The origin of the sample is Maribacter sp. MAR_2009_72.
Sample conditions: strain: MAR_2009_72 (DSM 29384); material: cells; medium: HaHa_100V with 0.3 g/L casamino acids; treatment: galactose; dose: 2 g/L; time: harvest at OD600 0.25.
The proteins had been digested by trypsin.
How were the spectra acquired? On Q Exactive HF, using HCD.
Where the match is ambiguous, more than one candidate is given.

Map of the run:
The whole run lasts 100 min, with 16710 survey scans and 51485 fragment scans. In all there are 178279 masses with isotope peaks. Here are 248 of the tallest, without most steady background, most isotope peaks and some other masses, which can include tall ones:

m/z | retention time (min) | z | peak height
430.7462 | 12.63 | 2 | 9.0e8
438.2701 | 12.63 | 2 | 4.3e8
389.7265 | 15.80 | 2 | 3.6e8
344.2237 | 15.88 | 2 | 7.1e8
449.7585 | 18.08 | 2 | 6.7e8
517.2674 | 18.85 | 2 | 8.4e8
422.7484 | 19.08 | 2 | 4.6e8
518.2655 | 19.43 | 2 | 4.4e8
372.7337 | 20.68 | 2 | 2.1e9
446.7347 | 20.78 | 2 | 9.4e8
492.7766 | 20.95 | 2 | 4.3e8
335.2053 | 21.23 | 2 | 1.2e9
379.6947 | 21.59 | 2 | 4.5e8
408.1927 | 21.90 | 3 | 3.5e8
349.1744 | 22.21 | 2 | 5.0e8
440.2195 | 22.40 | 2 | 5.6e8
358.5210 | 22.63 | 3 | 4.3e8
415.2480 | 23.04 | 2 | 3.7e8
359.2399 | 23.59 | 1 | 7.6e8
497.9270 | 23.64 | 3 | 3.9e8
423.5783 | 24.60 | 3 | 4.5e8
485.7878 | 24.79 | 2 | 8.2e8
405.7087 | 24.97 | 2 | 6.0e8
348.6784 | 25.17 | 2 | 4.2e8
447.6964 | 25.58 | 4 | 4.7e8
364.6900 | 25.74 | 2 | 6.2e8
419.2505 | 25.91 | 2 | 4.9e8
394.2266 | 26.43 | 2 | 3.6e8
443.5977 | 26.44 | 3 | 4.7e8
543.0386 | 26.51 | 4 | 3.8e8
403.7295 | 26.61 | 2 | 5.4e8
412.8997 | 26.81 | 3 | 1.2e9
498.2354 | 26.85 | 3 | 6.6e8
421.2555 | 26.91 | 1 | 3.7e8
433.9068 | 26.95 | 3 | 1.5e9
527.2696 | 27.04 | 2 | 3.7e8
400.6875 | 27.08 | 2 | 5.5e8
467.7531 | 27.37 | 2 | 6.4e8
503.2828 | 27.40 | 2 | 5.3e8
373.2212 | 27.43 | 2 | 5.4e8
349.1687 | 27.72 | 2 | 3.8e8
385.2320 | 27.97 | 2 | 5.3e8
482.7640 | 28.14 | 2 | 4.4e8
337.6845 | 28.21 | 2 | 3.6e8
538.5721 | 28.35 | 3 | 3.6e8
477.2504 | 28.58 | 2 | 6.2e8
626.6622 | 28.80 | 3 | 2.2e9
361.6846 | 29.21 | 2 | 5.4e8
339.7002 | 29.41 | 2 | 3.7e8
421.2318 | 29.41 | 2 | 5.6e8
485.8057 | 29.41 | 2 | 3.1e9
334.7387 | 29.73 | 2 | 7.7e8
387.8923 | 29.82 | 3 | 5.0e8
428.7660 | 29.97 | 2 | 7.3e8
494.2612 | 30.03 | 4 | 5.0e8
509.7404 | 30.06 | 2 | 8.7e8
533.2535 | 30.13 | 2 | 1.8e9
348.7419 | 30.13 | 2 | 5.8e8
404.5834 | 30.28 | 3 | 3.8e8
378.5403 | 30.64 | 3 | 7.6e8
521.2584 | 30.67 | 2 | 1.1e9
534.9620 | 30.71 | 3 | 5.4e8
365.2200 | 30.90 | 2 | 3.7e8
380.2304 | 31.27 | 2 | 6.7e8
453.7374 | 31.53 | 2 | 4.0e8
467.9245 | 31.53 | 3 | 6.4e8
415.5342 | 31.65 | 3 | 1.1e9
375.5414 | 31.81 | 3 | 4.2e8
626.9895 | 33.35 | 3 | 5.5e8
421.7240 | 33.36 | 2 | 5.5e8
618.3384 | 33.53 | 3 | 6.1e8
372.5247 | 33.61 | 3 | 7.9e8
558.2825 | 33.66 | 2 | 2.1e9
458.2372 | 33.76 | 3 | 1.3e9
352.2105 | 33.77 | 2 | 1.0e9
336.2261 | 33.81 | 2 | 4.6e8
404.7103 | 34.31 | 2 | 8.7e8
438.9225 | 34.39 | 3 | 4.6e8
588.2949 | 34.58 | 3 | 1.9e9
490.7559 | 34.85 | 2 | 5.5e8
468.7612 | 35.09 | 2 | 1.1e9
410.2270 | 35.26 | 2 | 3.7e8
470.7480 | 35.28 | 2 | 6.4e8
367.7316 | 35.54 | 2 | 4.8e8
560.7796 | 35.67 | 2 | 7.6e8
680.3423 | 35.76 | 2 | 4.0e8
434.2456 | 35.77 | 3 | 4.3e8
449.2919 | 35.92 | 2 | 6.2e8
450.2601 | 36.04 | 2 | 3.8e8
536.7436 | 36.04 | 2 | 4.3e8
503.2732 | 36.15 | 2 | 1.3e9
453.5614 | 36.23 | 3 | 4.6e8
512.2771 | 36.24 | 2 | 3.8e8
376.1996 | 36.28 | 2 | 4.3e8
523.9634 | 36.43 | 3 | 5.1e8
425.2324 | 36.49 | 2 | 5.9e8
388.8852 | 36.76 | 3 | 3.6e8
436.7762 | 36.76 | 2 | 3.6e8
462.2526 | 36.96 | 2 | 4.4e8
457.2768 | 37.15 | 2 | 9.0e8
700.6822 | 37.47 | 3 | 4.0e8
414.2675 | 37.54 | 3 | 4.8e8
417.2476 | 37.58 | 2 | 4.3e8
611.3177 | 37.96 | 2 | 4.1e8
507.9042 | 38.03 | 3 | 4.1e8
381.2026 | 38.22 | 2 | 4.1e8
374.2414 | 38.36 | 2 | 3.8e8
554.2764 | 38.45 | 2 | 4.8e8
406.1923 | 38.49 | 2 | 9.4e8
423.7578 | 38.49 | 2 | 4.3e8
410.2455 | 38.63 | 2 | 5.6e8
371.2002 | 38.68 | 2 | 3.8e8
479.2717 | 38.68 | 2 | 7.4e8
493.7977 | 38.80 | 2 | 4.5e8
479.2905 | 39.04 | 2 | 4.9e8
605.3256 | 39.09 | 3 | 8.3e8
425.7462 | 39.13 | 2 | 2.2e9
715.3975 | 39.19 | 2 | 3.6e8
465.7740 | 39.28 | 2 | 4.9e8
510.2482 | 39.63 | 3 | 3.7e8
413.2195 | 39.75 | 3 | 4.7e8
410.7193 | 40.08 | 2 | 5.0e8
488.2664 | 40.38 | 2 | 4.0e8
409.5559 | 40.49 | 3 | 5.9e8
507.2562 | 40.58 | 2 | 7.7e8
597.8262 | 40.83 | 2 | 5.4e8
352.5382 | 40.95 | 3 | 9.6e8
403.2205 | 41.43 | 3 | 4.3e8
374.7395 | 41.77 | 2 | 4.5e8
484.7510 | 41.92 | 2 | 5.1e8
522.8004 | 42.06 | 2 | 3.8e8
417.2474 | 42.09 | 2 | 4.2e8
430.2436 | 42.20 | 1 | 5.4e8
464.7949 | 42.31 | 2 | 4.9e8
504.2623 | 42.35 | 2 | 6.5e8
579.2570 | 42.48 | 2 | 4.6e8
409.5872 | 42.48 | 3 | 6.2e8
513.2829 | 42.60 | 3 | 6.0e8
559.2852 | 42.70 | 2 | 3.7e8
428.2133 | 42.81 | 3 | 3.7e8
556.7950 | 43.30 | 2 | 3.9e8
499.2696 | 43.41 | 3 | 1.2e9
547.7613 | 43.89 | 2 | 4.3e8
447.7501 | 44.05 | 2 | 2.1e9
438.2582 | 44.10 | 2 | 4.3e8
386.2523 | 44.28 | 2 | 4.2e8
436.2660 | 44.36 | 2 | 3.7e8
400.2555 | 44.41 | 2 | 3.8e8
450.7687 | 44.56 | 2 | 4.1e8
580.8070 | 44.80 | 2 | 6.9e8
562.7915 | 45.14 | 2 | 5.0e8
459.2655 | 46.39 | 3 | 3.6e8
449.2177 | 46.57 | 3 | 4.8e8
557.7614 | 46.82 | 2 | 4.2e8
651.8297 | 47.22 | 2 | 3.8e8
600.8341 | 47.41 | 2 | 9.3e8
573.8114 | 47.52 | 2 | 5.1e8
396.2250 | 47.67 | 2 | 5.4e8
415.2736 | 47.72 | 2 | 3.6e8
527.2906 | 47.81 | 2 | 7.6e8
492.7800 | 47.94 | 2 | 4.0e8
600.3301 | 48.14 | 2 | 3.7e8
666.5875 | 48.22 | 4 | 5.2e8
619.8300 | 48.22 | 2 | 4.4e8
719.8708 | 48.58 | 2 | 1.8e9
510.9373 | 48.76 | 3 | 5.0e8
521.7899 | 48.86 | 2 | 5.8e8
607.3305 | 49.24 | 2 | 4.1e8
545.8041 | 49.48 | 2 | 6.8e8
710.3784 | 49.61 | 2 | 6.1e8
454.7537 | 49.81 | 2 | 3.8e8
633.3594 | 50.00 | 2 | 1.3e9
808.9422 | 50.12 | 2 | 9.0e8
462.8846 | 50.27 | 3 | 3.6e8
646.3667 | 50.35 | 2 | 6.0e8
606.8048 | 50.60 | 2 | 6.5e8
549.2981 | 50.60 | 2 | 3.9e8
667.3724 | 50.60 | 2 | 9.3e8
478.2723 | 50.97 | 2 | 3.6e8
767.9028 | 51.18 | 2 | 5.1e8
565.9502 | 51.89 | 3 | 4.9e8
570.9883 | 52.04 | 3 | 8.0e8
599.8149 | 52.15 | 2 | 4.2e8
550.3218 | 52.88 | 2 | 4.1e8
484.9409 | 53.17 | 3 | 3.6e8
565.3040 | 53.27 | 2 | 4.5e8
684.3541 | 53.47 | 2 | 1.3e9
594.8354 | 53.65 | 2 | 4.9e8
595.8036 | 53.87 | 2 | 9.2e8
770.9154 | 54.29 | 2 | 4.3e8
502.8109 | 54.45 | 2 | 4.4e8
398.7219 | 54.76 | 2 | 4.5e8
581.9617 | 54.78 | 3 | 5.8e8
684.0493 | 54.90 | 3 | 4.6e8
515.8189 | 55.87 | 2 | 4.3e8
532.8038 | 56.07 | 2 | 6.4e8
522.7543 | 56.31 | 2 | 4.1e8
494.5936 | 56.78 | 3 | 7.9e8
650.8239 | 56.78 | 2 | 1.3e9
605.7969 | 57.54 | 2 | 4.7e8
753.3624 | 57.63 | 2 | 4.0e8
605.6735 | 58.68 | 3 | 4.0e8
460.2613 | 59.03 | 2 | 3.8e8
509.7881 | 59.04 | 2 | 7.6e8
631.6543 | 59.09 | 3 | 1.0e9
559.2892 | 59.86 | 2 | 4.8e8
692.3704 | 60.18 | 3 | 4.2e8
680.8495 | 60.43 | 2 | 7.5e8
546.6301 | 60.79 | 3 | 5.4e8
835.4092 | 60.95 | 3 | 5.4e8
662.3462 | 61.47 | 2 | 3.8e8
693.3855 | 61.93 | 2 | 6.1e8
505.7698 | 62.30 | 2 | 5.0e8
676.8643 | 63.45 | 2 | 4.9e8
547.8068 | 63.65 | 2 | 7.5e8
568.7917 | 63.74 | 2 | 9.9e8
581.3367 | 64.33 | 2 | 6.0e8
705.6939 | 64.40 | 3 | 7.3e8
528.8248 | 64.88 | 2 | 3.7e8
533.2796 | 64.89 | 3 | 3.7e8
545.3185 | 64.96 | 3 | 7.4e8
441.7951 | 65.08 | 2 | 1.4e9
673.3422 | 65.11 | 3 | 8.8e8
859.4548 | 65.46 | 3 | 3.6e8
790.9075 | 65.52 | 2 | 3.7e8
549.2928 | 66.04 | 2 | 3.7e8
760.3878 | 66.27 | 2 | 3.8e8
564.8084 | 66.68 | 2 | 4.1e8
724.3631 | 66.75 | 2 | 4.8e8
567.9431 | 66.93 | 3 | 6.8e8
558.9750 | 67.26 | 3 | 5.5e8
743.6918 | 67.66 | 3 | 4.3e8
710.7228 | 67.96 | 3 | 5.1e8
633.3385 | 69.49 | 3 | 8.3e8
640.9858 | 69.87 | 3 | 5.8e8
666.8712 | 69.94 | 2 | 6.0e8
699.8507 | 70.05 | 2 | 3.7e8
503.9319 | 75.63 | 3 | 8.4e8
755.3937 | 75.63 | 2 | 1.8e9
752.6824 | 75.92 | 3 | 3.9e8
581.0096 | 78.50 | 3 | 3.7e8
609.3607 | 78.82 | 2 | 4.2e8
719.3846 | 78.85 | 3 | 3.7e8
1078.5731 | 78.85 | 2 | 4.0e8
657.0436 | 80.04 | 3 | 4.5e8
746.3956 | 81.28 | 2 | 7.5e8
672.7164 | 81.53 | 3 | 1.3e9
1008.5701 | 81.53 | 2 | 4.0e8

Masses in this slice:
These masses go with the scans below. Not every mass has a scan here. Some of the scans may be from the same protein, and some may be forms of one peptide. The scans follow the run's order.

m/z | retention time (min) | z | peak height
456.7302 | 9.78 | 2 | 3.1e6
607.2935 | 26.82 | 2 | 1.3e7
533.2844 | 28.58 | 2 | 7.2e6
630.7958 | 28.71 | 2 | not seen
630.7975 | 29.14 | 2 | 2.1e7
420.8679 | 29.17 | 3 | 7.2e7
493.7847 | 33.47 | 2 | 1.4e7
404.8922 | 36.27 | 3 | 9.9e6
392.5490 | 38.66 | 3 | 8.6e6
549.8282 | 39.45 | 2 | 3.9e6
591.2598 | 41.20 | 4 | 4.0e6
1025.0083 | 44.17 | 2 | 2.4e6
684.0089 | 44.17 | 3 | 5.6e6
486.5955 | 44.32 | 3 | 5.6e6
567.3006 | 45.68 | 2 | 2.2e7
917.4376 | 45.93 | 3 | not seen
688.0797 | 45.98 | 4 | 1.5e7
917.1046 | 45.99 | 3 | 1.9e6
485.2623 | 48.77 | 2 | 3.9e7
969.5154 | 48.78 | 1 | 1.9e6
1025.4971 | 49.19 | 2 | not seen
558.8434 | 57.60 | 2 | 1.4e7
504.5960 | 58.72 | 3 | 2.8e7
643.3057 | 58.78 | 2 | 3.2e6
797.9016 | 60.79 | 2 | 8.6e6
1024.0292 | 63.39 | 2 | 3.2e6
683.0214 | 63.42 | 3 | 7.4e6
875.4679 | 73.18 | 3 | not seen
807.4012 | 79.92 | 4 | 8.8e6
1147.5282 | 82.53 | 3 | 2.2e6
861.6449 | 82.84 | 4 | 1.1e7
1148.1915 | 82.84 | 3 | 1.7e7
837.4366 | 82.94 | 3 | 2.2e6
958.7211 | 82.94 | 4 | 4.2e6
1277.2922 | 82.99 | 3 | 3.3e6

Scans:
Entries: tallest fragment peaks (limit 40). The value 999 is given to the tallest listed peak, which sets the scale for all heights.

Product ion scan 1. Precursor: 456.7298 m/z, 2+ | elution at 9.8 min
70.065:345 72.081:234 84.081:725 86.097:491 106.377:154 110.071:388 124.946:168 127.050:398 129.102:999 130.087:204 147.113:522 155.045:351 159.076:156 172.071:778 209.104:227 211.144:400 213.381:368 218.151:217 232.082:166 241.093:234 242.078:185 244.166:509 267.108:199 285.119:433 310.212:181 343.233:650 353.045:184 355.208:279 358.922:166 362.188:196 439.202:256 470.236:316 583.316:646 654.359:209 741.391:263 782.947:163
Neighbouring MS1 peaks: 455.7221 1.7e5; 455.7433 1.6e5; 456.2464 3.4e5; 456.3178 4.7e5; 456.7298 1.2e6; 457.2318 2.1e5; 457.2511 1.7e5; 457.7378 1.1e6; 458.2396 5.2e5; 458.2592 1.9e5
Likeliest peptide: GNSALDHAK
Probability correct: 99%
Alternatives: nothing close
What each peak is:
ion	m/z
Imm-K-NH3	84.08
Imm-L/I	86.10
Imm-H	110.07
y1-H2O	129.10
y1-NH3	130.09
y1	147.11
b2-NH3	155.05
internal SA	159.08
b2	172.07
internal HA	209.10
y2	218.15
b3-H2O	241.09
b3-NH3	242.08
y3	355.21
y7-H2O^2	362.19
y4	470.24
y5	583.32
y6	654.36
y7	741.39

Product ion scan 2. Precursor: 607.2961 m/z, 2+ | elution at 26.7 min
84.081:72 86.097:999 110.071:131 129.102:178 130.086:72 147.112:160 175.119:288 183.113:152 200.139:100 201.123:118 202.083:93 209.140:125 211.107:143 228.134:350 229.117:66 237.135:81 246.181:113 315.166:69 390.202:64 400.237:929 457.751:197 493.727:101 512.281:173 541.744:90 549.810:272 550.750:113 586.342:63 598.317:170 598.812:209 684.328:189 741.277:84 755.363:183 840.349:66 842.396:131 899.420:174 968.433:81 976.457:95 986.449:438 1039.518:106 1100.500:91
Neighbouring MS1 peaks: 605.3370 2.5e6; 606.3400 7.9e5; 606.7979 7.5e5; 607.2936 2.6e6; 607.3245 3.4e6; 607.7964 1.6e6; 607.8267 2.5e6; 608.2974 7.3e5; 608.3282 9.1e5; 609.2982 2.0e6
Likeliest peptide: unknown

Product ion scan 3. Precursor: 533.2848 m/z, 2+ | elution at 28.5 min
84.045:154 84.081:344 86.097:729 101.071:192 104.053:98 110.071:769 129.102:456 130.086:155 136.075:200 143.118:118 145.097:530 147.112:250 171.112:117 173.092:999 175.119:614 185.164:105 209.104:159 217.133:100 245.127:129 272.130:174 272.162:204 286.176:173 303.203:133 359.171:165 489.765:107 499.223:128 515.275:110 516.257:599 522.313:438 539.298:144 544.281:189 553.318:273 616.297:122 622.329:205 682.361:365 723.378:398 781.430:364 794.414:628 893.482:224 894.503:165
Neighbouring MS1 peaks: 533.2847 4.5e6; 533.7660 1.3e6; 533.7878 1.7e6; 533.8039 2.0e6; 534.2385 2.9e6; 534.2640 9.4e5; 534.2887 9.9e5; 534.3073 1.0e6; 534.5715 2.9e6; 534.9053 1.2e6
Likeliest peptide: TAVATYNGLR
Probability correct: 90%
Alternatives: nothing close
What each peak is:
ion	m/z
Imm-L/I	86.10
Imm-Y	136.08
internal AV-CO	143.12
a2	145.10
internal AV	171.11
b2	173.09
y1	175.12
b3	272.16
y5	622.33
y6	723.38
y7	794.41
y8	893.48

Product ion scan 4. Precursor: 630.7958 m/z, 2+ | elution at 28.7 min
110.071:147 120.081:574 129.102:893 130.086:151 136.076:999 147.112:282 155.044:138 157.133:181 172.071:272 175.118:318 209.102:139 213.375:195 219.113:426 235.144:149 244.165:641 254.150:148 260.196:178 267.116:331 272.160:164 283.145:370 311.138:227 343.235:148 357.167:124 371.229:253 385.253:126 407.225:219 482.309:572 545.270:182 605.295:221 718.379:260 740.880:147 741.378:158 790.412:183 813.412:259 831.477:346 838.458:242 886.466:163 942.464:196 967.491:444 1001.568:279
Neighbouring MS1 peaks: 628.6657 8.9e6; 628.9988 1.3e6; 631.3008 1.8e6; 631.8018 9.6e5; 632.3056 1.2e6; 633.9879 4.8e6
Likeliest peptide: GNFEYKDYPK
Probability correct: 99%
Alternatives: nothing close
What each peak is:
ion	m/z
Imm-F	120.08
y1-H2O	129.10
y1-NH3	130.09
Imm-Y	136.08
y1	147.11
b2-NH3	155.04
b2	172.07
y2	244.17
y3	407.23
y8^2	545.27
y6	813.41

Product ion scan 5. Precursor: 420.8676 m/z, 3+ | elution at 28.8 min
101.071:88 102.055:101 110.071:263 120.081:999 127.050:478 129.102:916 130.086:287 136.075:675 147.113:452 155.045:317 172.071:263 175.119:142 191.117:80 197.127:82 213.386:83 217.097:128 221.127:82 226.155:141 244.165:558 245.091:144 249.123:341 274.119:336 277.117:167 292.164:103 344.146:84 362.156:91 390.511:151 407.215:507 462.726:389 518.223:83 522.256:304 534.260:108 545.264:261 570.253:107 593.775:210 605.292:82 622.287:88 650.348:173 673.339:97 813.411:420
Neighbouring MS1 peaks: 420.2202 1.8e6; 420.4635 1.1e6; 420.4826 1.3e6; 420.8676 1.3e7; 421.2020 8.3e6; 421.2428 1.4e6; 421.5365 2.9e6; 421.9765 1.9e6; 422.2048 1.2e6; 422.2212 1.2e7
Same neutral mass as scan 4, at another charge and at about the same time. The peaks in common include that scan's b2, y1, y2, y6 and y8^2.
Likeliest peptide: GNFEYKDYPK
Probability correct: 99%
Alternatives: nothing close
What each peak is:
ion	m/z
Imm-E	102.06
Imm-F	120.08
y1-H2O	129.10
y1-NH3	130.09
Imm-Y	136.08
y1	147.11
b2-NH3	155.05
b2	172.07
y2-H2O	226.16
y2	244.17
internal FE-CO	249.12
internal FE	277.12
internal YK	292.16
y6^2	407.22
y7-H2O^2	462.73
y4	522.26
y8^2	545.26
internal YKDY	570.25
y9-NH3^2	593.78
y5	650.35
y6	813.41

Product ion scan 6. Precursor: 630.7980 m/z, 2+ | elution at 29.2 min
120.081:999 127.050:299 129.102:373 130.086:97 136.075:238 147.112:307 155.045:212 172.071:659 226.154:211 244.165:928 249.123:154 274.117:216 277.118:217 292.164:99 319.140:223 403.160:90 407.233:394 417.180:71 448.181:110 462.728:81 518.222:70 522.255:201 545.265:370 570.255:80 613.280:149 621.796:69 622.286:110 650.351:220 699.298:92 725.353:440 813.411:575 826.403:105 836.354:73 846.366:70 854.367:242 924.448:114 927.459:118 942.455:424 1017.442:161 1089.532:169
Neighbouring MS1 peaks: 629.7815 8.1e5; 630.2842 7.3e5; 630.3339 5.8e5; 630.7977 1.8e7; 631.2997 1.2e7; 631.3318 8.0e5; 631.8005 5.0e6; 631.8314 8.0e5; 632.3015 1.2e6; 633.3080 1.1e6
Same neutral mass as scan 5, in a different charge state and at about the same time. Recurring here: scan 5's b2, y1, y2, y4, y5, y6 and y8^2.
Likeliest peptide: GNFEYKDYPK
Probability correct: 99%
Alternatives: nothing close
What each peak is:
ion	m/z
Imm-F	120.08
y1-H2O	129.10
y1-NH3	130.09
Imm-Y	136.08
y1	147.11
b2-NH3	155.05
b2	172.07
y2-H2O	226.15
y2	244.17
internal FE-CO	249.12
internal FE	277.12
internal YK	292.16
b3	319.14
y3	407.23
b4	448.18
y7-H2O^2	462.73
y4	522.26
y8^2	545.27
internal YKDY	570.26
prec-H2O^2	621.80
prec-NH3^2	622.29
y5	650.35
y6	813.41
b7-H2O	836.35
b7	854.37
y7-H2O	924.45
y7	942.46
y8	1089.53

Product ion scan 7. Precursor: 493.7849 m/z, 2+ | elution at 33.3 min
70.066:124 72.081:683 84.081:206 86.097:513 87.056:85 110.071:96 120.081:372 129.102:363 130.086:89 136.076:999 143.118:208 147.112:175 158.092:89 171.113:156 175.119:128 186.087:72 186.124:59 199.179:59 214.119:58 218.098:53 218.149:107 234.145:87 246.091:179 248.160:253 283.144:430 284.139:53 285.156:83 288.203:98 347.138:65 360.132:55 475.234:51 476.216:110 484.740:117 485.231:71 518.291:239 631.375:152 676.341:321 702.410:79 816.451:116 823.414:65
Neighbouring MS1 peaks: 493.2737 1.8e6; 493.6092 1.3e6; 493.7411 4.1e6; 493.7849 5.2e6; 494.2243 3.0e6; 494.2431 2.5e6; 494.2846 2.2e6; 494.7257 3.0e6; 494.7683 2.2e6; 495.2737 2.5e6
Likeliest peptide: VANAITELR
Probability correct: 99%
Alternatives: nothing close
What each peak is:
ion	m/z
Imm-V	72.08
Imm-L/I	86.10
Imm-N	87.06
a2	143.12
y1-NH3	158.09
b2	171.11
y1	175.12
b3	285.16
y2	288.20
y4	518.29
y5	631.38
y6	702.41
y7	816.45

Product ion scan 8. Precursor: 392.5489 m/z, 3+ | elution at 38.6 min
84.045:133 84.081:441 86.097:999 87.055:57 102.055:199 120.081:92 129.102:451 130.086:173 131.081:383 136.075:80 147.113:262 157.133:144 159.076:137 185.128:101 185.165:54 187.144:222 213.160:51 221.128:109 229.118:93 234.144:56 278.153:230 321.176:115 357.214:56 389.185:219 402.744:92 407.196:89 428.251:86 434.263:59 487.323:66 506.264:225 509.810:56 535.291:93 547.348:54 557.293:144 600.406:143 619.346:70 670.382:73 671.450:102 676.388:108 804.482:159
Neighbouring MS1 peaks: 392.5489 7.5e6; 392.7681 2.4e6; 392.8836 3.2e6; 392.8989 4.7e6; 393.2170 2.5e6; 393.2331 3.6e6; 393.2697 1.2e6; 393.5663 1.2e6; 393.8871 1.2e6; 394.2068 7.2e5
Likeliest peptide: KLDAELVEMK
Probability correct: 99%
Alternatives: nothing close
Protein: CoB--CoM heterodisulfide reductase (CJ263_00655, A0A223V1Q1, Maribacter cobaltidurans)
What each peak is:
ion	m/z
Imm-E-H2O	84.05
Imm-K-NH3	84.08
Imm-L/I	86.10
Imm-E	102.06
y1-H2O	129.10
y1-NH3	130.09
y1	147.11
internal LV-CO	185.17
internal LV	213.16
internal LD	229.12
y2	278.15
b3	357.21
y3-H2O	389.19
y3	407.20
b4	428.25
y4	506.26
b5	557.29
y5	619.35
b6	670.38
Another precursor seems to contribute: SATIKELLSSK (3+, m/z 392.90): b2 159.08, y2 234.14, y3 321.18, y4 434.26, y5 547.35, y6 676.39, y7 804.48

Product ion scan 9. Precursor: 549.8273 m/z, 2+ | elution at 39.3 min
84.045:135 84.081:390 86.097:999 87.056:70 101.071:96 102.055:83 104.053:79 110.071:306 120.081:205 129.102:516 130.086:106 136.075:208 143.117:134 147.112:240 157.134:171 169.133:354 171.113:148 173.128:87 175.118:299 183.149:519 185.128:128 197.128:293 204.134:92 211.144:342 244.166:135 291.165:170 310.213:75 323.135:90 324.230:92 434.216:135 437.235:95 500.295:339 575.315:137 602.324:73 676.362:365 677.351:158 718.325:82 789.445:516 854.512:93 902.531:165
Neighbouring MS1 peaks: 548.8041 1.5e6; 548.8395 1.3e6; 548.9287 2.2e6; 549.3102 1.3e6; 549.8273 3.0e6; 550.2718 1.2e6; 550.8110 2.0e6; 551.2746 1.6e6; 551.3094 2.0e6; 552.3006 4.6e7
Likeliest peptide: VPIITGNISGK
Probability correct: 99%
Alternatives: nothing close
Protein: Cell division protein FtsQ (SAMN05192545_0360, A0ABY0U0Z7, Maribacter dokdonensis)
What each peak is:
ion	m/z
Imm-K-NH3	84.08
Imm-L/I	86.10
Imm-N	87.06
y1-H2O	129.10
y1-NH3	130.09
y1	147.11
a2	169.13
internal PI-CO	183.15
b2	197.13
y2	204.13
internal PI	211.14
y3	291.17
b3	310.21
internal PII	324.23
y10^2	500.30
y6	575.32
y7	676.36
y8	789.45
y9	902.53

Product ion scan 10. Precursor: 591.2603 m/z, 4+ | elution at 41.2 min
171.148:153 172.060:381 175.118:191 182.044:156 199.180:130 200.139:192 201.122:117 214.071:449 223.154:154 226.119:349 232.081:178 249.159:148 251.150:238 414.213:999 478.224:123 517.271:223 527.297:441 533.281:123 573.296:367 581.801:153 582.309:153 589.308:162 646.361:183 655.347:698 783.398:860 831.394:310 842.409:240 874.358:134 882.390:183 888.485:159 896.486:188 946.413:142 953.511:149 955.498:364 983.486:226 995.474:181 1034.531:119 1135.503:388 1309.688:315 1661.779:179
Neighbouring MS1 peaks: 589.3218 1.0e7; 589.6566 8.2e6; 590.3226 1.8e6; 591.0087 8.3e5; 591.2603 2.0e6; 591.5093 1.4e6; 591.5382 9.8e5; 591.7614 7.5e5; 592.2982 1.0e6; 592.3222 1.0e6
Likeliest peptide: unknown

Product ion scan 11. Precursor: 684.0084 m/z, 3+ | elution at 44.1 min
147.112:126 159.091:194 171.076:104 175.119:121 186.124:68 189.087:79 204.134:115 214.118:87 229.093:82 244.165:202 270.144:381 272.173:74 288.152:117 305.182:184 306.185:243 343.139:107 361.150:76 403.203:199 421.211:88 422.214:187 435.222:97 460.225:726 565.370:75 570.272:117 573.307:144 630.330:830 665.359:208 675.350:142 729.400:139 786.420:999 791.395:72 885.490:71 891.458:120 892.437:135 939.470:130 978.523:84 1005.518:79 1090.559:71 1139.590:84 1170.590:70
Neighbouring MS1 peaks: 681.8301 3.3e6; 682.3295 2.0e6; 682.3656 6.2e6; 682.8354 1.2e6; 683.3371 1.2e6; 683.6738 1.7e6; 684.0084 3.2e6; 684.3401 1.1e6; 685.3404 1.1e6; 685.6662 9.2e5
Likeliest peptide: STVFSTQQGNNVGVGLGGGGGR selected as M+1
Probability correct: 95%
Alternatives: nothing close
What each peak is:
ion	m/z
b2-H2O	171.08
y1	175.12
internal NV-CO	186.12
b2	189.09
internal NV	214.12
internal NN	229.09
b3-H2O	270.14
b3	288.15
y5	403.20
b4	435.22
y6	460.23
y7	573.31
y8	630.33
y9	729.40
y10	786.42
y11	885.49
y14	1170.59

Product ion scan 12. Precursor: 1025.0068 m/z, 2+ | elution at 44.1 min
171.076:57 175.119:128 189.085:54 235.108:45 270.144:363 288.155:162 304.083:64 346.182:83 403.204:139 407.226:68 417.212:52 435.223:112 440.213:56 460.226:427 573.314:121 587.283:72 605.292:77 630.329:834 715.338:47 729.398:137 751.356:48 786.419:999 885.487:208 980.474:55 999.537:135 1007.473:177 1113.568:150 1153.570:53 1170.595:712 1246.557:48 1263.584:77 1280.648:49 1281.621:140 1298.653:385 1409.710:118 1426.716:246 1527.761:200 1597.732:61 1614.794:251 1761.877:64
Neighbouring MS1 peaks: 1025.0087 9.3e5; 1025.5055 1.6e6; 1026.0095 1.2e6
Likeliest peptide: STVFSTQQGNNVGVGLGGGGGR
Probability correct: 99%
Alternatives: nothing close
What each peak is:
ion	m/z
b2-H2O	171.08
y1	175.12
b2	189.09
internal FS	235.11
b3-H2O	270.14
b3	288.16
y4	346.18
y5	403.20
a4	407.23
b4-H2O	417.21
b4	435.22
y6	460.23
y7	573.31
b6-H2O	605.29
y8	630.33
y9	729.40
b7	751.36
y10	786.42
y11	885.49
y12	999.54
y13	1113.57
y14-NH3	1153.57
y14	1170.60
b12-NH3	1246.56
b12	1263.58
y15-NH3	1281.62
y15	1298.65
y16	1426.72
y17	1527.76
y18	1614.79
y19	1761.88

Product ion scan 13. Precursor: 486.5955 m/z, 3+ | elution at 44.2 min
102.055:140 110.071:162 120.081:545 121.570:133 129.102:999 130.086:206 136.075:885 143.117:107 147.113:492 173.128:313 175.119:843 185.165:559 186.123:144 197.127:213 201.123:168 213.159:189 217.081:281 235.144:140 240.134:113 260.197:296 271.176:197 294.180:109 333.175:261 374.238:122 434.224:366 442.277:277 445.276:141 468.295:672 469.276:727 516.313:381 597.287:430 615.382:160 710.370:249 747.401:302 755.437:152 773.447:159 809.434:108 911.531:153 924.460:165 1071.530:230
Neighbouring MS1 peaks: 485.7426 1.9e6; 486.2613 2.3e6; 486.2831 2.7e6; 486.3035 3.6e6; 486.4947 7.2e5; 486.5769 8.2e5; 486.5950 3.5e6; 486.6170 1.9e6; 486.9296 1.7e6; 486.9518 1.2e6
Likeliest peptide: LSGKFDVLYTGEK selected as M+1
Probability correct: 99%
Alternatives: nothing close
What each peak is:
ion	m/z
Imm-E	102.06
Imm-F	120.08
y1-H2O	129.10
y1-NH3	130.09
Imm-Y	136.08
y1	147.11
a2	173.13
b2	201.12
b3-H2O	240.13
y3	333.18
y4	434.22
y5	597.29
y6	710.37
b7	747.40
y7	809.43
y8	924.46
y9	1071.53

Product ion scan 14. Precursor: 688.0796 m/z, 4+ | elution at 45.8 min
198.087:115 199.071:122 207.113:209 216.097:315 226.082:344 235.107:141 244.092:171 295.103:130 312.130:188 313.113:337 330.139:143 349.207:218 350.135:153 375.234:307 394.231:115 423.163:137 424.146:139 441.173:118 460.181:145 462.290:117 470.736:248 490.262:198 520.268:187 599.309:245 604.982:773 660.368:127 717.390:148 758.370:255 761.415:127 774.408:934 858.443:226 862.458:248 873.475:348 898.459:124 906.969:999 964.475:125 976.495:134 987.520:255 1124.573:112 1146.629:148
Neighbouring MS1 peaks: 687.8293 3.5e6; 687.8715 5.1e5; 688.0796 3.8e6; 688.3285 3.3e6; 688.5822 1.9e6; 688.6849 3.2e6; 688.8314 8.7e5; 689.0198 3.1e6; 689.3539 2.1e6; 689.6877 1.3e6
Likeliest peptide: ENSQQSFDPGGTKFTHNVGNIDISR selected as M+1
Probability correct: 85%
Alternatives: nothing close
What each peak is:
ion	m/z
internal SF-CO	207.11
a2	216.10
b2-H2O	226.08
internal SF	235.11
b2	244.09
internal NSQ-H2O	312.13
b3-H2O	313.11
internal NSQ	330.14
internal SFD	350.14
y3	375.23
b4-H2O	441.17
y4	490.26
y17^3	604.98
y6	717.39
y7	774.41
y16^2	858.44
y8	873.48
y17-NH3^2	898.46
y17^2	906.97
y18^2	964.48
y9	987.52
y10	1124.57

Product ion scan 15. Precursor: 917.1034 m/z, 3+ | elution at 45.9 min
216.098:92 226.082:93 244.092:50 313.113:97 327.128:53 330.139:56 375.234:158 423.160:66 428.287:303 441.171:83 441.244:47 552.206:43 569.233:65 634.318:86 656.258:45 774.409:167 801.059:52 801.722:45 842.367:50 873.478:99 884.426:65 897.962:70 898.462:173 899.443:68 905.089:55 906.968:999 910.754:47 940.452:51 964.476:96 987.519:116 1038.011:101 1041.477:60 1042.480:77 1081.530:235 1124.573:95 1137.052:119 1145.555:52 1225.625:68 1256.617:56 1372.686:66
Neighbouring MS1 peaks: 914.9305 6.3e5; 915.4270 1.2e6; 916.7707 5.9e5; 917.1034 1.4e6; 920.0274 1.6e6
Likeliest peptide: ENSQQSFDPGGTKFTHNVGNIDISR selected as M+1
Probability correct: 99%
Alternatives: nothing close
What each peak is:
ion	m/z
a2	216.10
b2-H2O	226.08
b2	244.09
b3-H2O	313.11
internal DPGG	327.13
internal NSQ	330.14
y3	375.23
b4-H2O	441.17
internal PGGTK	441.24
b5-H2O	569.23
b6-H2O	656.26
y7	774.41
y8	873.48
y17-H2O^2	897.96
y17-NH3^2	898.46
y17^2	906.97
prec-H2O^3	910.75
y18^2	964.48
y9	987.52
y19^2	1038.01
y20^2	1081.53
y10	1124.57
y21-NH3^2	1137.05
y21^2	1145.56
y11	1225.63
y12	1372.69

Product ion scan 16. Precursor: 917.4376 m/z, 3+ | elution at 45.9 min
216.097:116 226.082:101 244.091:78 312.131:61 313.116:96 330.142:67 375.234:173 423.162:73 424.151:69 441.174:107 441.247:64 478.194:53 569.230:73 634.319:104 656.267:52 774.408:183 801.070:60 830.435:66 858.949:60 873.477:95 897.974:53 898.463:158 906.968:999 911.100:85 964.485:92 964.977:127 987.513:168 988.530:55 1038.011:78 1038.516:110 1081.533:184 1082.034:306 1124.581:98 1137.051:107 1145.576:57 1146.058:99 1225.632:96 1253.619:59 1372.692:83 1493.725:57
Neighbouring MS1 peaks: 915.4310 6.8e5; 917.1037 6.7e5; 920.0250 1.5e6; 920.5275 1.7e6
Likeliest peptide: ENSQQSFDPGGTKFTHNVGNIDISR selected as M+2
Probability correct: 98%
Alternatives: nothing close
What each peak is:
ion	m/z
a2	216.10
b2-H2O	226.08
b2	244.09
internal NSQ-H2O	312.13
b3-H2O	313.12
internal NSQ	330.14
y3	375.23
b4-H2O	441.17
internal PGGTK	441.25
internal QSFD	478.19
b5-H2O	569.23
b6-H2O	656.27
y7	774.41
y8	873.48
y17-H2O^2	897.97
y17-NH3^2	898.46
y17^2	906.97
prec-NH3^3	911.10
y18^2	964.49
y9	987.51
y19^2	1038.01
y19^2 isotope	1038.52
y20^2	1081.53
y20^2 isotope	1082.03
y10	1124.58
y21-NH3^2	1137.05
y21^2	1145.58
y11	1225.63
y12	1372.69

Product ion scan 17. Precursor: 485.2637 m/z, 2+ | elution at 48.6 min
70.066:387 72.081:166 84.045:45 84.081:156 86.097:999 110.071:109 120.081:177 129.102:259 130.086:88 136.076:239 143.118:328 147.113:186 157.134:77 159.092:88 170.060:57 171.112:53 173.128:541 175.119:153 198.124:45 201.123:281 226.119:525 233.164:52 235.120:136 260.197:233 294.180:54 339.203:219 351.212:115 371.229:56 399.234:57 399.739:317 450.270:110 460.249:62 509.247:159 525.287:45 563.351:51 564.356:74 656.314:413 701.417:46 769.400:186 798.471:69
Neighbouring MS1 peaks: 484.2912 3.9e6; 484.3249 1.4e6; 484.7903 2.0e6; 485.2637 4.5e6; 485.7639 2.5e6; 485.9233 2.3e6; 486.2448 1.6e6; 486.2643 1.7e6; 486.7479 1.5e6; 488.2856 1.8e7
Likeliest peptide: SLIFNYGR
Probability correct: 98%
Alternatives: nothing close
Protein: 1,4-alpha-glucan branching enzyme GlgB (glgB, A0A223V7P2, Maribacter cobaltidurans)
What each peak is:
ion	m/z
Imm-L/I	86.10
Imm-F	120.08
Imm-Y	136.08
a2	173.13
y1	175.12
b2	201.12
y4	509.25
y5	656.31
y6	769.40

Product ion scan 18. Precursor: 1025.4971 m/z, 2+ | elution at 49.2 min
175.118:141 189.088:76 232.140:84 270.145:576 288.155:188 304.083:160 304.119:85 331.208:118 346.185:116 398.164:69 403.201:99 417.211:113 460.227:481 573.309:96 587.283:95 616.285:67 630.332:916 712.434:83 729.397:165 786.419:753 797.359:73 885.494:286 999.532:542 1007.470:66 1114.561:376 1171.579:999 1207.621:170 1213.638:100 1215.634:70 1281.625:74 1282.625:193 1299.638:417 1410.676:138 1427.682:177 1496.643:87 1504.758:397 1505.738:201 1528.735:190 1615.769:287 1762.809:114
Against scan 12, the neutral mass is about 0.98 Da heavier. Recurring here: that scan's y5, y6, y7, y8, y9, y10, y11 and y12. Shifted by that mass: scan 12's y13 to 1114.56, y14 to 1171.58, y15 to 1299.64, y16 to 1427.68, y17 to 1528.74.
Likeliest peptide: STVFSTQQGN[Deamidated]NVGVGLGGGGGR
Probability correct: 98%
Alternatives: nothing close
What each peak is:
ion	m/z
y1	175.12
b2	189.09
y2	232.14
b3-H2O	270.15
b3	288.16
y4	346.19
y5	403.20
b4-H2O	417.21
y6	460.23
y7	573.31
y8	630.33
y9	729.40
y10	786.42
y11	885.49
y12	999.53
y13	1114.56
y14	1171.58
y15-NH3	1282.63
y15	1299.64
y16-NH3	1410.68
y16	1427.68
y17	1528.74
y18	1615.77

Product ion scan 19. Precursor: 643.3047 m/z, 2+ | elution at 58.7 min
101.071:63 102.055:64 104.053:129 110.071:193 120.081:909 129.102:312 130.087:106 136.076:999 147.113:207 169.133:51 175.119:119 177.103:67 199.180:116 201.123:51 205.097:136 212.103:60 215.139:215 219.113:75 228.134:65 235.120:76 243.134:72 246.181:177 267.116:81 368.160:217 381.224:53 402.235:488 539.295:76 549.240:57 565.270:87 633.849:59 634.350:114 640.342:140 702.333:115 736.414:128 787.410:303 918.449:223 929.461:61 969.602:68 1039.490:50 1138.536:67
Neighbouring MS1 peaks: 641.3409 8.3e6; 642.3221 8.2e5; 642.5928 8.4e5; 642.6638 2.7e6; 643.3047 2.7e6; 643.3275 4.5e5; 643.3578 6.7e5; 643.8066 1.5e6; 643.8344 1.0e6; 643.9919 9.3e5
Likeliest peptide: FGYMFTHPGTK
Probability correct: 99%
Alternatives: nothing close
Protein: 1,4-alpha-glucan branching enzyme GlgB (glgB, A0A223V7P2, Maribacter cobaltidurans)
What each peak is:
ion	m/z
Imm-M	104.05
Imm-H	110.07
Imm-F	120.08
y1-H2O	129.10
y1-NH3	130.09
Imm-Y	136.08
y1	147.11
a2	177.10
b2	205.10
internal HP	235.12
b3	368.16
y4	402.24
y5	539.30
y6	640.34
y7	787.41
y8	918.45
y10	1138.54

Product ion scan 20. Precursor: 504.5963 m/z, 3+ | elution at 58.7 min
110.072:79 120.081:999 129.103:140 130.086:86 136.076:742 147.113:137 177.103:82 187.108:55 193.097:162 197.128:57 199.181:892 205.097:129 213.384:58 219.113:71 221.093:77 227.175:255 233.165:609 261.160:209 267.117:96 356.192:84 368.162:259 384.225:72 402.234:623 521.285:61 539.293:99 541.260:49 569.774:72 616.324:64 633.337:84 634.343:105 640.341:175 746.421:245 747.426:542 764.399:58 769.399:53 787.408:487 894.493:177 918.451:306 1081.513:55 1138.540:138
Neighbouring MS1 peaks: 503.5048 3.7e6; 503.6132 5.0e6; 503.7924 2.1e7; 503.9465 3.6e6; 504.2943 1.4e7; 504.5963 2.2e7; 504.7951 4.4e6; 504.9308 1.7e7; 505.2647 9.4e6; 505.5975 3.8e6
Relative to scan 19, this peptide measures about 226.17 Da heavier. The peaks in common include that scan's y1, y4, y5, y6, y7, y8 and y10.
Likeliest peptide: LLFGYMFTHPGTK
Probability correct: 99%
Alternatives: nothing close
Protein: 1,4-alpha-glucan branching enzyme GlgB (glgB, A0A223V7P2, Maribacter cobaltidurans)
What each peak is:
ion	m/z
Imm-H	110.07
Imm-F	120.08
y1-H2O	129.10
y1-NH3	130.09
Imm-Y	136.08
y1	147.11
internal FG-CO	177.10
internal GY-CO	193.10
a2	199.18
internal FG	205.10
internal GY	221.09
b2	227.18
internal LF-CO	233.17
internal LF	261.16
internal FGY	368.16
y4-H2O	384.23
y4	402.23
y5-H2O	521.29
y5	539.29
y9^2	541.26
y10^2	569.77
y6	640.34
y7-H2O	769.40
y7	787.41
y8	918.45
y9	1081.51
y10	1138.54

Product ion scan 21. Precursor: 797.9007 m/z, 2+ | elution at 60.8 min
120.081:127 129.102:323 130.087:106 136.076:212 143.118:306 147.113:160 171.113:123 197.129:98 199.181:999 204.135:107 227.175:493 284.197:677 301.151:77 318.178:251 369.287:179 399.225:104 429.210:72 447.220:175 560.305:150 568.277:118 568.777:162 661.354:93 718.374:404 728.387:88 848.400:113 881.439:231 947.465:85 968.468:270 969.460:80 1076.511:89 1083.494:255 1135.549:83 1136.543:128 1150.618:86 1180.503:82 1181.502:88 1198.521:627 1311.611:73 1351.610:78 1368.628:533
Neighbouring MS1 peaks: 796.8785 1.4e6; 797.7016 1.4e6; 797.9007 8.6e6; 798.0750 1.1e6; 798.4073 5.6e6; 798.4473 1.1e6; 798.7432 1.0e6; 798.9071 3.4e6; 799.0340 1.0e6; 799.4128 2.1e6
Likeliest peptide: ILGIDDSYGTLENGK
Probability correct: 99%
Alternatives: nothing close
What each peak is:
ion	m/z
y1-H2O	129.10
y1-NH3	130.09
Imm-Y	136.08
internal LG-CO	143.12
y1	147.11
internal LG	171.11
a2	199.18
y2	204.14
b2	227.18
b3	284.20
y3-NH3	301.15
y3	318.18
internal LGID	399.23
y4-H2O	429.21
y4	447.22
y5	560.31
y6	661.35
y7	718.37
y8	881.44
y9	968.47
y10	1083.49
y11-H2O	1180.50
y11-NH3	1181.50
y11	1198.52
y12	1311.61
y13-NH3	1351.61
y13	1368.63

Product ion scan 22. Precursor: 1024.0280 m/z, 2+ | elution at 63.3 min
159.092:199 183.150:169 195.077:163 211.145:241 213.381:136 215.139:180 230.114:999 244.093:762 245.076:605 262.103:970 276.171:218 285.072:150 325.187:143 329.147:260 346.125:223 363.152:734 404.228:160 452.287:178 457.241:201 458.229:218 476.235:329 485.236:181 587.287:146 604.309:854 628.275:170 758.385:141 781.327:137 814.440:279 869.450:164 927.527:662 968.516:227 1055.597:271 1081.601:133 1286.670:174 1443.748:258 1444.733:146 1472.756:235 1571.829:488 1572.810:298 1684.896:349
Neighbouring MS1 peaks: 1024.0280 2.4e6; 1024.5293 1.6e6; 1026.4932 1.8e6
Likeliest peptide: FKQAEPLIQSGSWVLTQD
Probability correct: 99%
Alternatives: nothing close
What each peak is:
ion	m/z
Imm-W	159.09
internal PL-CO	183.15
internal PL	211.15
internal LT	215.14
internal TQ	230.11
y2-H2O	244.09
y2-NH3	245.08
y2	262.10
b2	276.17
internal QAE	329.15
y3-NH3	346.13
y3	363.15
b3	404.23
internal PLIQ	452.29
internal KQAE	457.24
y4-H2O	458.23
y4	476.24
b5-NH3	587.29
b5	604.31
b7	814.44
b8	927.53
b9	1055.60
b12	1286.67
y13	1443.75
b13	1472.76
b14	1571.83
y14	1572.81
b15	1684.90

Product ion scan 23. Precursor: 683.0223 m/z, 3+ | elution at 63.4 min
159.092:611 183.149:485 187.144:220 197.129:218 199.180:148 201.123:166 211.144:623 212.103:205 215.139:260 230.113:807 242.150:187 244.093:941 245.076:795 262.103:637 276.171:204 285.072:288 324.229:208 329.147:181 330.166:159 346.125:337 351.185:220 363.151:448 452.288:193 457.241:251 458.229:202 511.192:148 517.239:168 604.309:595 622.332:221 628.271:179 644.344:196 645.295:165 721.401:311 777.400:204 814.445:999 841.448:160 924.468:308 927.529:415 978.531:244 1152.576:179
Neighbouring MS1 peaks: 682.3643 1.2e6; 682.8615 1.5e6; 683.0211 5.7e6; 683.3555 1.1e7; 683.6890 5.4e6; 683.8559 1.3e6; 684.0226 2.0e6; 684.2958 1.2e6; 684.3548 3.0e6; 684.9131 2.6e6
Same neutral mass as scan 22, in a different charge state and at about the same time. Shared peaks include that scan's b2, b5, b7, b8, y2 and y3.
Likeliest peptide: FKQAEPLIQSGSWVLTQD
Probability correct: 90%
Alternatives: nothing close
What each peak is:
ion	m/z
Imm-W	159.09
internal PL-CO	183.15
internal LT-CO	187.14
internal LT-H2O	197.13
internal PL	211.14
internal TQ-H2O	212.10
internal LT	215.14
internal TQ	230.11
internal IQ	242.15
y2-H2O	244.09
y2-NH3	245.08
y2	262.10
b2	276.17
internal PLI	324.23
internal QAE	329.15
y3-NH3	346.13
b6^2	351.19
y3	363.15
internal PLIQ	452.29
internal KQAE	457.24
y4-H2O	458.23
b5	604.31
b7	814.45
b8	927.53

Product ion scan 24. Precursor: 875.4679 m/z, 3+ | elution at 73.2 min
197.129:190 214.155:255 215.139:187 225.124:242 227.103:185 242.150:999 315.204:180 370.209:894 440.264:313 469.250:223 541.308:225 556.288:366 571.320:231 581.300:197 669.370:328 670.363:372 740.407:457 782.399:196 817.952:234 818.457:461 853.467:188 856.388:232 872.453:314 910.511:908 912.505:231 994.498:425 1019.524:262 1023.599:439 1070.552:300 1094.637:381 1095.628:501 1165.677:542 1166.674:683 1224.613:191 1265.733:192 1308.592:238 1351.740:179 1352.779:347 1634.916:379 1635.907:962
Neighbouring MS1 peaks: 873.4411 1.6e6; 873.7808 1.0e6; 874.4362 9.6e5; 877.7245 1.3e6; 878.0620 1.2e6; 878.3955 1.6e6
Likeliest peptide: LQQIGTASGMPWSVAALGLAISGHQK selected as M+3
Probability correct: 90%
Alternatives: nothing close
What each peak is:
ion	m/z
a2	214.16
b2-NH3	225.12
b2	242.15
b3	370.21
y4	469.25
y5	556.29
y6	669.37
y7	740.41
b8-NH3	782.40
y16^2	817.95
y16^2 isotope	818.46
y9	910.51
y10	1023.60
y11	1094.64
y12	1165.68
y12 isotope	1166.67
y16	1634.92
y16 isotope	1635.91

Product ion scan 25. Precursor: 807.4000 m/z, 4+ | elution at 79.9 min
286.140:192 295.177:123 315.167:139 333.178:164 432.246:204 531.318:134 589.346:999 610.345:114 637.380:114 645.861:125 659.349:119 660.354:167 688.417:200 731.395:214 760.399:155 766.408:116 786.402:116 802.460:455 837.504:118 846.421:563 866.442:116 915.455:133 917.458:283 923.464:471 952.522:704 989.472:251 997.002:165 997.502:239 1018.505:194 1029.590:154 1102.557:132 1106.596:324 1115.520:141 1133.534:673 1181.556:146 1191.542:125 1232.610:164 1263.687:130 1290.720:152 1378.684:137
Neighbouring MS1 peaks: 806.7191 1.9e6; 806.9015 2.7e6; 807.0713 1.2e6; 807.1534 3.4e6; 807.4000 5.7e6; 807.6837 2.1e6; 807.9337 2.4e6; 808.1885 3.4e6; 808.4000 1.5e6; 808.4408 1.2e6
Likeliest peptide: VDDSKLQEFEKLVAENFVDTADAEVVEGK selected as M+2
Probability correct: 98%
Alternatives: nothing close
What each peak is:
ion	m/z
internal VEG	286.14
y3-H2O	315.17
y3	333.18
y4	432.25
y5	531.32
y6	660.35
y7	731.40
b13^2	766.41
b7	786.40
y8	846.42
b15^2	866.44
b8	915.46
y9	917.46
b16^2	923.46
b17^2	997.00
b17^2 isotope	997.50
y10	1018.51
y11-H2O	1115.52
y11	1133.53
b10	1191.54
y12	1232.61

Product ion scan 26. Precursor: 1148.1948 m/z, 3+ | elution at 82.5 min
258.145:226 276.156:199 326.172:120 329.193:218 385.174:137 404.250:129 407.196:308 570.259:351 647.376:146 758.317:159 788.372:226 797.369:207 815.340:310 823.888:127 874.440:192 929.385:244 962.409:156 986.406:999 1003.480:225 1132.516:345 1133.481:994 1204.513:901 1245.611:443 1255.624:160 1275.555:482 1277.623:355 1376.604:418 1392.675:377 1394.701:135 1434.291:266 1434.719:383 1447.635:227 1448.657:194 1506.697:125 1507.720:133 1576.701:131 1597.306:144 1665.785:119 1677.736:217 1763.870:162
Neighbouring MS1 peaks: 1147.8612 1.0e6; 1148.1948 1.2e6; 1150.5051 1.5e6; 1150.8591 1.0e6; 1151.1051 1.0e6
Likeliest peptide: AVLSEDKMEELFNSAVTEATAAFGNGGMYMEK selected as M+2
Probability correct: 90%
Alternatives: AVLSEDKMEELFN[Deamidated]SAVTEATAAFGNGGMYMEK selected as M+1 - 5%
What each peak is, taking the likeliest candidate:
ion	m/z
y2-H2O	258.15
y2	276.16
y3	407.20
y4	570.26
y6	758.32
b14-H2O^2	788.37
b14^2	797.37
y7	815.34
b15-H2O^2	823.89
b8	874.44
y8	929.39
y9	986.41
b9	1003.48
b10	1132.52
y10	1133.48
y11	1204.51
b11	1245.61
y12	1275.56
y13	1376.60
b12	1392.68
y14	1447.64
b13	1506.70
y15	1576.70
y16	1677.74
b16	1763.87

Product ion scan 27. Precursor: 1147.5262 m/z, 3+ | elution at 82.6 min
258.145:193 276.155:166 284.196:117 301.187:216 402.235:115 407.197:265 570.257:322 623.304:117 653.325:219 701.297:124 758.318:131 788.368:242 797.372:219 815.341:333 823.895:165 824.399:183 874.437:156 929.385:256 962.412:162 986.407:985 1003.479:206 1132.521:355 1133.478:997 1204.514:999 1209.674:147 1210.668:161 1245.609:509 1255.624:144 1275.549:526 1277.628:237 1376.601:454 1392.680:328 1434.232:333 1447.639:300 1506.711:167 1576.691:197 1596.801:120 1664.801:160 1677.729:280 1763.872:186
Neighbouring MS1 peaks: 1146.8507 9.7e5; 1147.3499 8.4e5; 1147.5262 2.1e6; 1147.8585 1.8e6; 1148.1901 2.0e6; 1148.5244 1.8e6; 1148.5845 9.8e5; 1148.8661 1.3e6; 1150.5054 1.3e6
Likeliest peptide: AVLSEDKMEELFNSAVTEATAAFGNGGMYMEK
Probability correct: 99%
Alternatives: nothing close
What each peak is:
ion	m/z
y2-H2O	258.15
y2	276.16
b3	284.20
y3	407.20
y4	570.26
b11^2	623.30
y5	701.30
y6	758.32
b14-H2O^2	788.37
b14^2	797.37
y7	815.34
b15-H2O^2	823.90
b15-H2O^2 isotope	824.40
b8	874.44
y8	929.39
y9	986.41
b9	1003.48
b10	1132.52
y10	1133.48
y11	1204.51
b11	1245.61
y12	1275.55
y13	1376.60
b12	1392.68
y14	1447.64
b13	1506.71
y15	1576.69
b15	1664.80
y16	1677.73
b16	1763.87

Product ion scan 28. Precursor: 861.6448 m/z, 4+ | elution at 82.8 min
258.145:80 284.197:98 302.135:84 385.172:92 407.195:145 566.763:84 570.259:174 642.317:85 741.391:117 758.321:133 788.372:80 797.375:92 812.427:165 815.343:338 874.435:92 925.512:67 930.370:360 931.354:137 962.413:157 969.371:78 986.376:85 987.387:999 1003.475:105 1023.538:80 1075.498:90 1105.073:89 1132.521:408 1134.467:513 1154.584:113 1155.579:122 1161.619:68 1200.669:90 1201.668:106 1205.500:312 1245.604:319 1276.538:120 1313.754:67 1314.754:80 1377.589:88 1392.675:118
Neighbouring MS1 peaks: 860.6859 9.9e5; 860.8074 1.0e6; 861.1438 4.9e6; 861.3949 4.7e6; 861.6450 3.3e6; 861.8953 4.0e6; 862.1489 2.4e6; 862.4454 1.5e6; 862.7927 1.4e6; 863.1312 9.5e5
Likeliest peptide: AVLSEDKMEELFNSAVTEATAAFGN[Deamidated]GGMYMEK selected as M+2
Probability correct: 90%
Alternatives: nothing close
What each peak is:
ion	m/z
y2-H2O	258.15
b3	284.20
internal TEA	302.14
y3	407.20
b10^2	566.76
y4	570.26
y6	758.32
b14-H2O^2	788.37
b14^2	797.38
y7	815.34
b8	874.44
y8	930.37
y9-H2O	969.37
y9	987.39
b9	1003.48
b10	1132.52
y10	1134.47
y11	1205.50
b11	1245.60
y12	1276.54
y13	1377.59
b12	1392.68

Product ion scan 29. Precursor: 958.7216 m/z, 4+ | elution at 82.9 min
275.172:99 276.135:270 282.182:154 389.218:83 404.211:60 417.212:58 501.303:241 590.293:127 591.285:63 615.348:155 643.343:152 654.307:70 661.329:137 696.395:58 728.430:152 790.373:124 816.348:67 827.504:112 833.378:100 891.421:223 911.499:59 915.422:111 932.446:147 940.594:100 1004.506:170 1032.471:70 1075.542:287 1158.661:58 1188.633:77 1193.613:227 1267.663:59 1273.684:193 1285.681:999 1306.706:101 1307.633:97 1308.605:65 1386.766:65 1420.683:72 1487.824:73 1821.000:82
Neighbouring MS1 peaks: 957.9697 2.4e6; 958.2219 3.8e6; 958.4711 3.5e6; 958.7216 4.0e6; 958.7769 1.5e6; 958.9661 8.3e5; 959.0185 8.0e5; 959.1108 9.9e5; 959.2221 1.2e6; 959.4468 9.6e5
Likeliest peptide: FQLSDDQVFNNIMNYGNTTAASIPIALTEAWEAGK selected as M+2
Probability correct: 55%
Alternatives: FQLSDDQVFNNIMN[Deamidated]YGNTTAASIPIALTEAWEAGK selected as M+1 - 15%; FQLSDDQVFN[Deamidated]NIMNYGNTTAASIPIALTEAWEAGK selected as M+1 - 5%; FQLSDDQVFNN[Deamidated]IMNYGNTTAASIPIALTEAWEAGK selected as M+1 - 5%
What each peak is, taking the likeliest candidate:
ion	m/z
y3	275.17
b2	276.14
internal PIA	282.18
b3	389.22
y4	404.21
y5	590.29
y12^2	643.34
y6	661.33
y7	790.37
b7-H2O	816.35
y8	891.42
b8-H2O	915.42
y9	1004.51
y10	1075.54
y11	1188.63
y12-H2O	1267.66
y12	1285.68

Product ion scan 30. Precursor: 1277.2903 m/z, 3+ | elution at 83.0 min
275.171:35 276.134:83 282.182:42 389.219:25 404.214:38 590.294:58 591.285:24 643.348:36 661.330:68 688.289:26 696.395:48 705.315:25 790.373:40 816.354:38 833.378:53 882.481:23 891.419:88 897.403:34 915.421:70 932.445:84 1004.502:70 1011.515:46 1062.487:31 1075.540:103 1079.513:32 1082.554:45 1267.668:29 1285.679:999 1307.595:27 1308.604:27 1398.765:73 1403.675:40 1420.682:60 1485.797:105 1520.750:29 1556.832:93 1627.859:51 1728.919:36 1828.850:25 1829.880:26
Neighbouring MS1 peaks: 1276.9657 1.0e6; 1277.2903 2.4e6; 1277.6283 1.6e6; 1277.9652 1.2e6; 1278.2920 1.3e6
Likeliest peptide: FQLSDDQVFNNIMNYGNTTAASIPIALTEAWEAGK
Probability correct: 99%
Alternatives: nothing close
What each peak is:
ion	m/z
y3	275.17
b2	276.13
internal PIA	282.18
b3	389.22
y4	404.21
y5	590.29
y12^2	643.35
y6	661.33
b6-H2O	688.29
y7	790.37
b7-H2O	816.35
y8	891.42
b8-H2O	915.42
y9	1004.50
b9-H2O	1062.49
y10	1075.54
y21^2	1082.55
y12-H2O	1267.67
y12	1285.68
y13	1398.77
y14	1485.80
y15	1556.83
y16	1627.86
y17	1728.92

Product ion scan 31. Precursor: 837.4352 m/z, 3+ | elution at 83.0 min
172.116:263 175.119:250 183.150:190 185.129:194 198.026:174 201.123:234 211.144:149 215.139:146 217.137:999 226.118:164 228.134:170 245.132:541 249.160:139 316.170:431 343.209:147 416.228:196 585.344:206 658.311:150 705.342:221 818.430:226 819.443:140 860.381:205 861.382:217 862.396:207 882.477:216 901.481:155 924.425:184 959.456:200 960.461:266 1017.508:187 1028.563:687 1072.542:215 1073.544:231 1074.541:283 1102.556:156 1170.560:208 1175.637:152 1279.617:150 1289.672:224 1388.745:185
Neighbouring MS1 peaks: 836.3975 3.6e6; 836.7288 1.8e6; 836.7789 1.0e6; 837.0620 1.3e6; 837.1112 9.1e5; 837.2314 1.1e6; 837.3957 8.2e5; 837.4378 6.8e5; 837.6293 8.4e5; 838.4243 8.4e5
Likeliest peptide: unidentified

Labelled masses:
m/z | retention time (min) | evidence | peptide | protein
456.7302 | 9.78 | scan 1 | GNSALDHAK | -
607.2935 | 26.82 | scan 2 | unlabelled | -
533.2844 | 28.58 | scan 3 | TAVATYNGLR | -
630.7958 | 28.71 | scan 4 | GNFEYKDYPK | -
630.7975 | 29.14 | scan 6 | GNFEYKDYPK | -
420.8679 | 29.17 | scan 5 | GNFEYKDYPK | -
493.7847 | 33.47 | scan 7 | VANAITELR | -
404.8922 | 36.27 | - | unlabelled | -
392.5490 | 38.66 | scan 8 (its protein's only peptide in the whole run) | KLDAELVEMK | CoB--CoM heterodisulfide reductase (A0A223V1Q1) (rests on one peptide)
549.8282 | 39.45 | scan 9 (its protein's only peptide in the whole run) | VPIITGNISGK | Cell division protein FtsQ (A0ABY0U0Z7) (rests on one peptide)
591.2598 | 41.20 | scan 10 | unlabelled | -
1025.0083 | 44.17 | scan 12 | STVFSTQQGNNVGVGLGGGGGR | -
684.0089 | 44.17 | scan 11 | STVFSTQQGNNVGVGLGGGGGR selected as M+1 | -
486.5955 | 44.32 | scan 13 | LSGKFDVLYTGEK selected as M+1 | -
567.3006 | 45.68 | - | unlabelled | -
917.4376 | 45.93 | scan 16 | ENSQQSFDPGGTKFTHNVGNIDISR selected as M+2 | -
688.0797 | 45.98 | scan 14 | ENSQQSFDPGGTKFTHNVGNIDISR selected as M+1 | -
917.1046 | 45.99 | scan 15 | ENSQQSFDPGGTKFTHNVGNIDISR selected as M+1 | -
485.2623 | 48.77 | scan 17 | SLIFNYGR | glgB
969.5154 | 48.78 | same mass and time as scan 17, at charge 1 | SLIFNYGR | glgB
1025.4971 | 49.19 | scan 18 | STVFSTQQGN[Deamidated]NVGVGLGGGGGR | -
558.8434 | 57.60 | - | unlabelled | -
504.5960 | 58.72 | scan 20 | LLFGYMFTHPGTK | glgB
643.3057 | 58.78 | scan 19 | FGYMFTHPGTK | glgB
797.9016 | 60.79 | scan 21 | ILGIDDSYGTLENGK | -
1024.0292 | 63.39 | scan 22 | FKQAEPLIQSGSWVLTQD | -
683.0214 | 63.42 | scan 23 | FKQAEPLIQSGSWVLTQD | -
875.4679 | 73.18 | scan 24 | LQQIGTASGMPWSVAALGLAISGHQK selected as M+3 | -
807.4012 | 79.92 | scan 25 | VDDSKLQEFEKLVAENFVDTADAEVVEGK selected as M+2 | -
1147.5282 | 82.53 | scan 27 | AVLSEDKMEELFNSAVTEATAAFGNGGMYMEK | -
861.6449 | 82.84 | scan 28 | AVLSEDKMEELFNSAVTEATAAFGN[Deamidated]GGMYMEK selected as M+2 | -
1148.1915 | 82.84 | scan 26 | AVLSEDKMEELFNSAVTEATAAFGNGGMYMEK selected as M+2 | -
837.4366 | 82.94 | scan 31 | unlabelled | -
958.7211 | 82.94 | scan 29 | FQLSDDQVFNNIMNYGNTTAASIPIALTEAWEAGK selected as M+2 (uncertain) | -
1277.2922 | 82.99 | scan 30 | FQLSDDQVFNNIMNYGNTTAASIPIALTEAWEAGK | -

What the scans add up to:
- Scans 17, 19 and 20: 3 peptides of 1,4-alpha-glucan branching enzyme GlgB (glgB, A0A223V7P2, Maribacter cobaltidurans). These scans cover residues 281-288 and 462-474 of its 632 residues.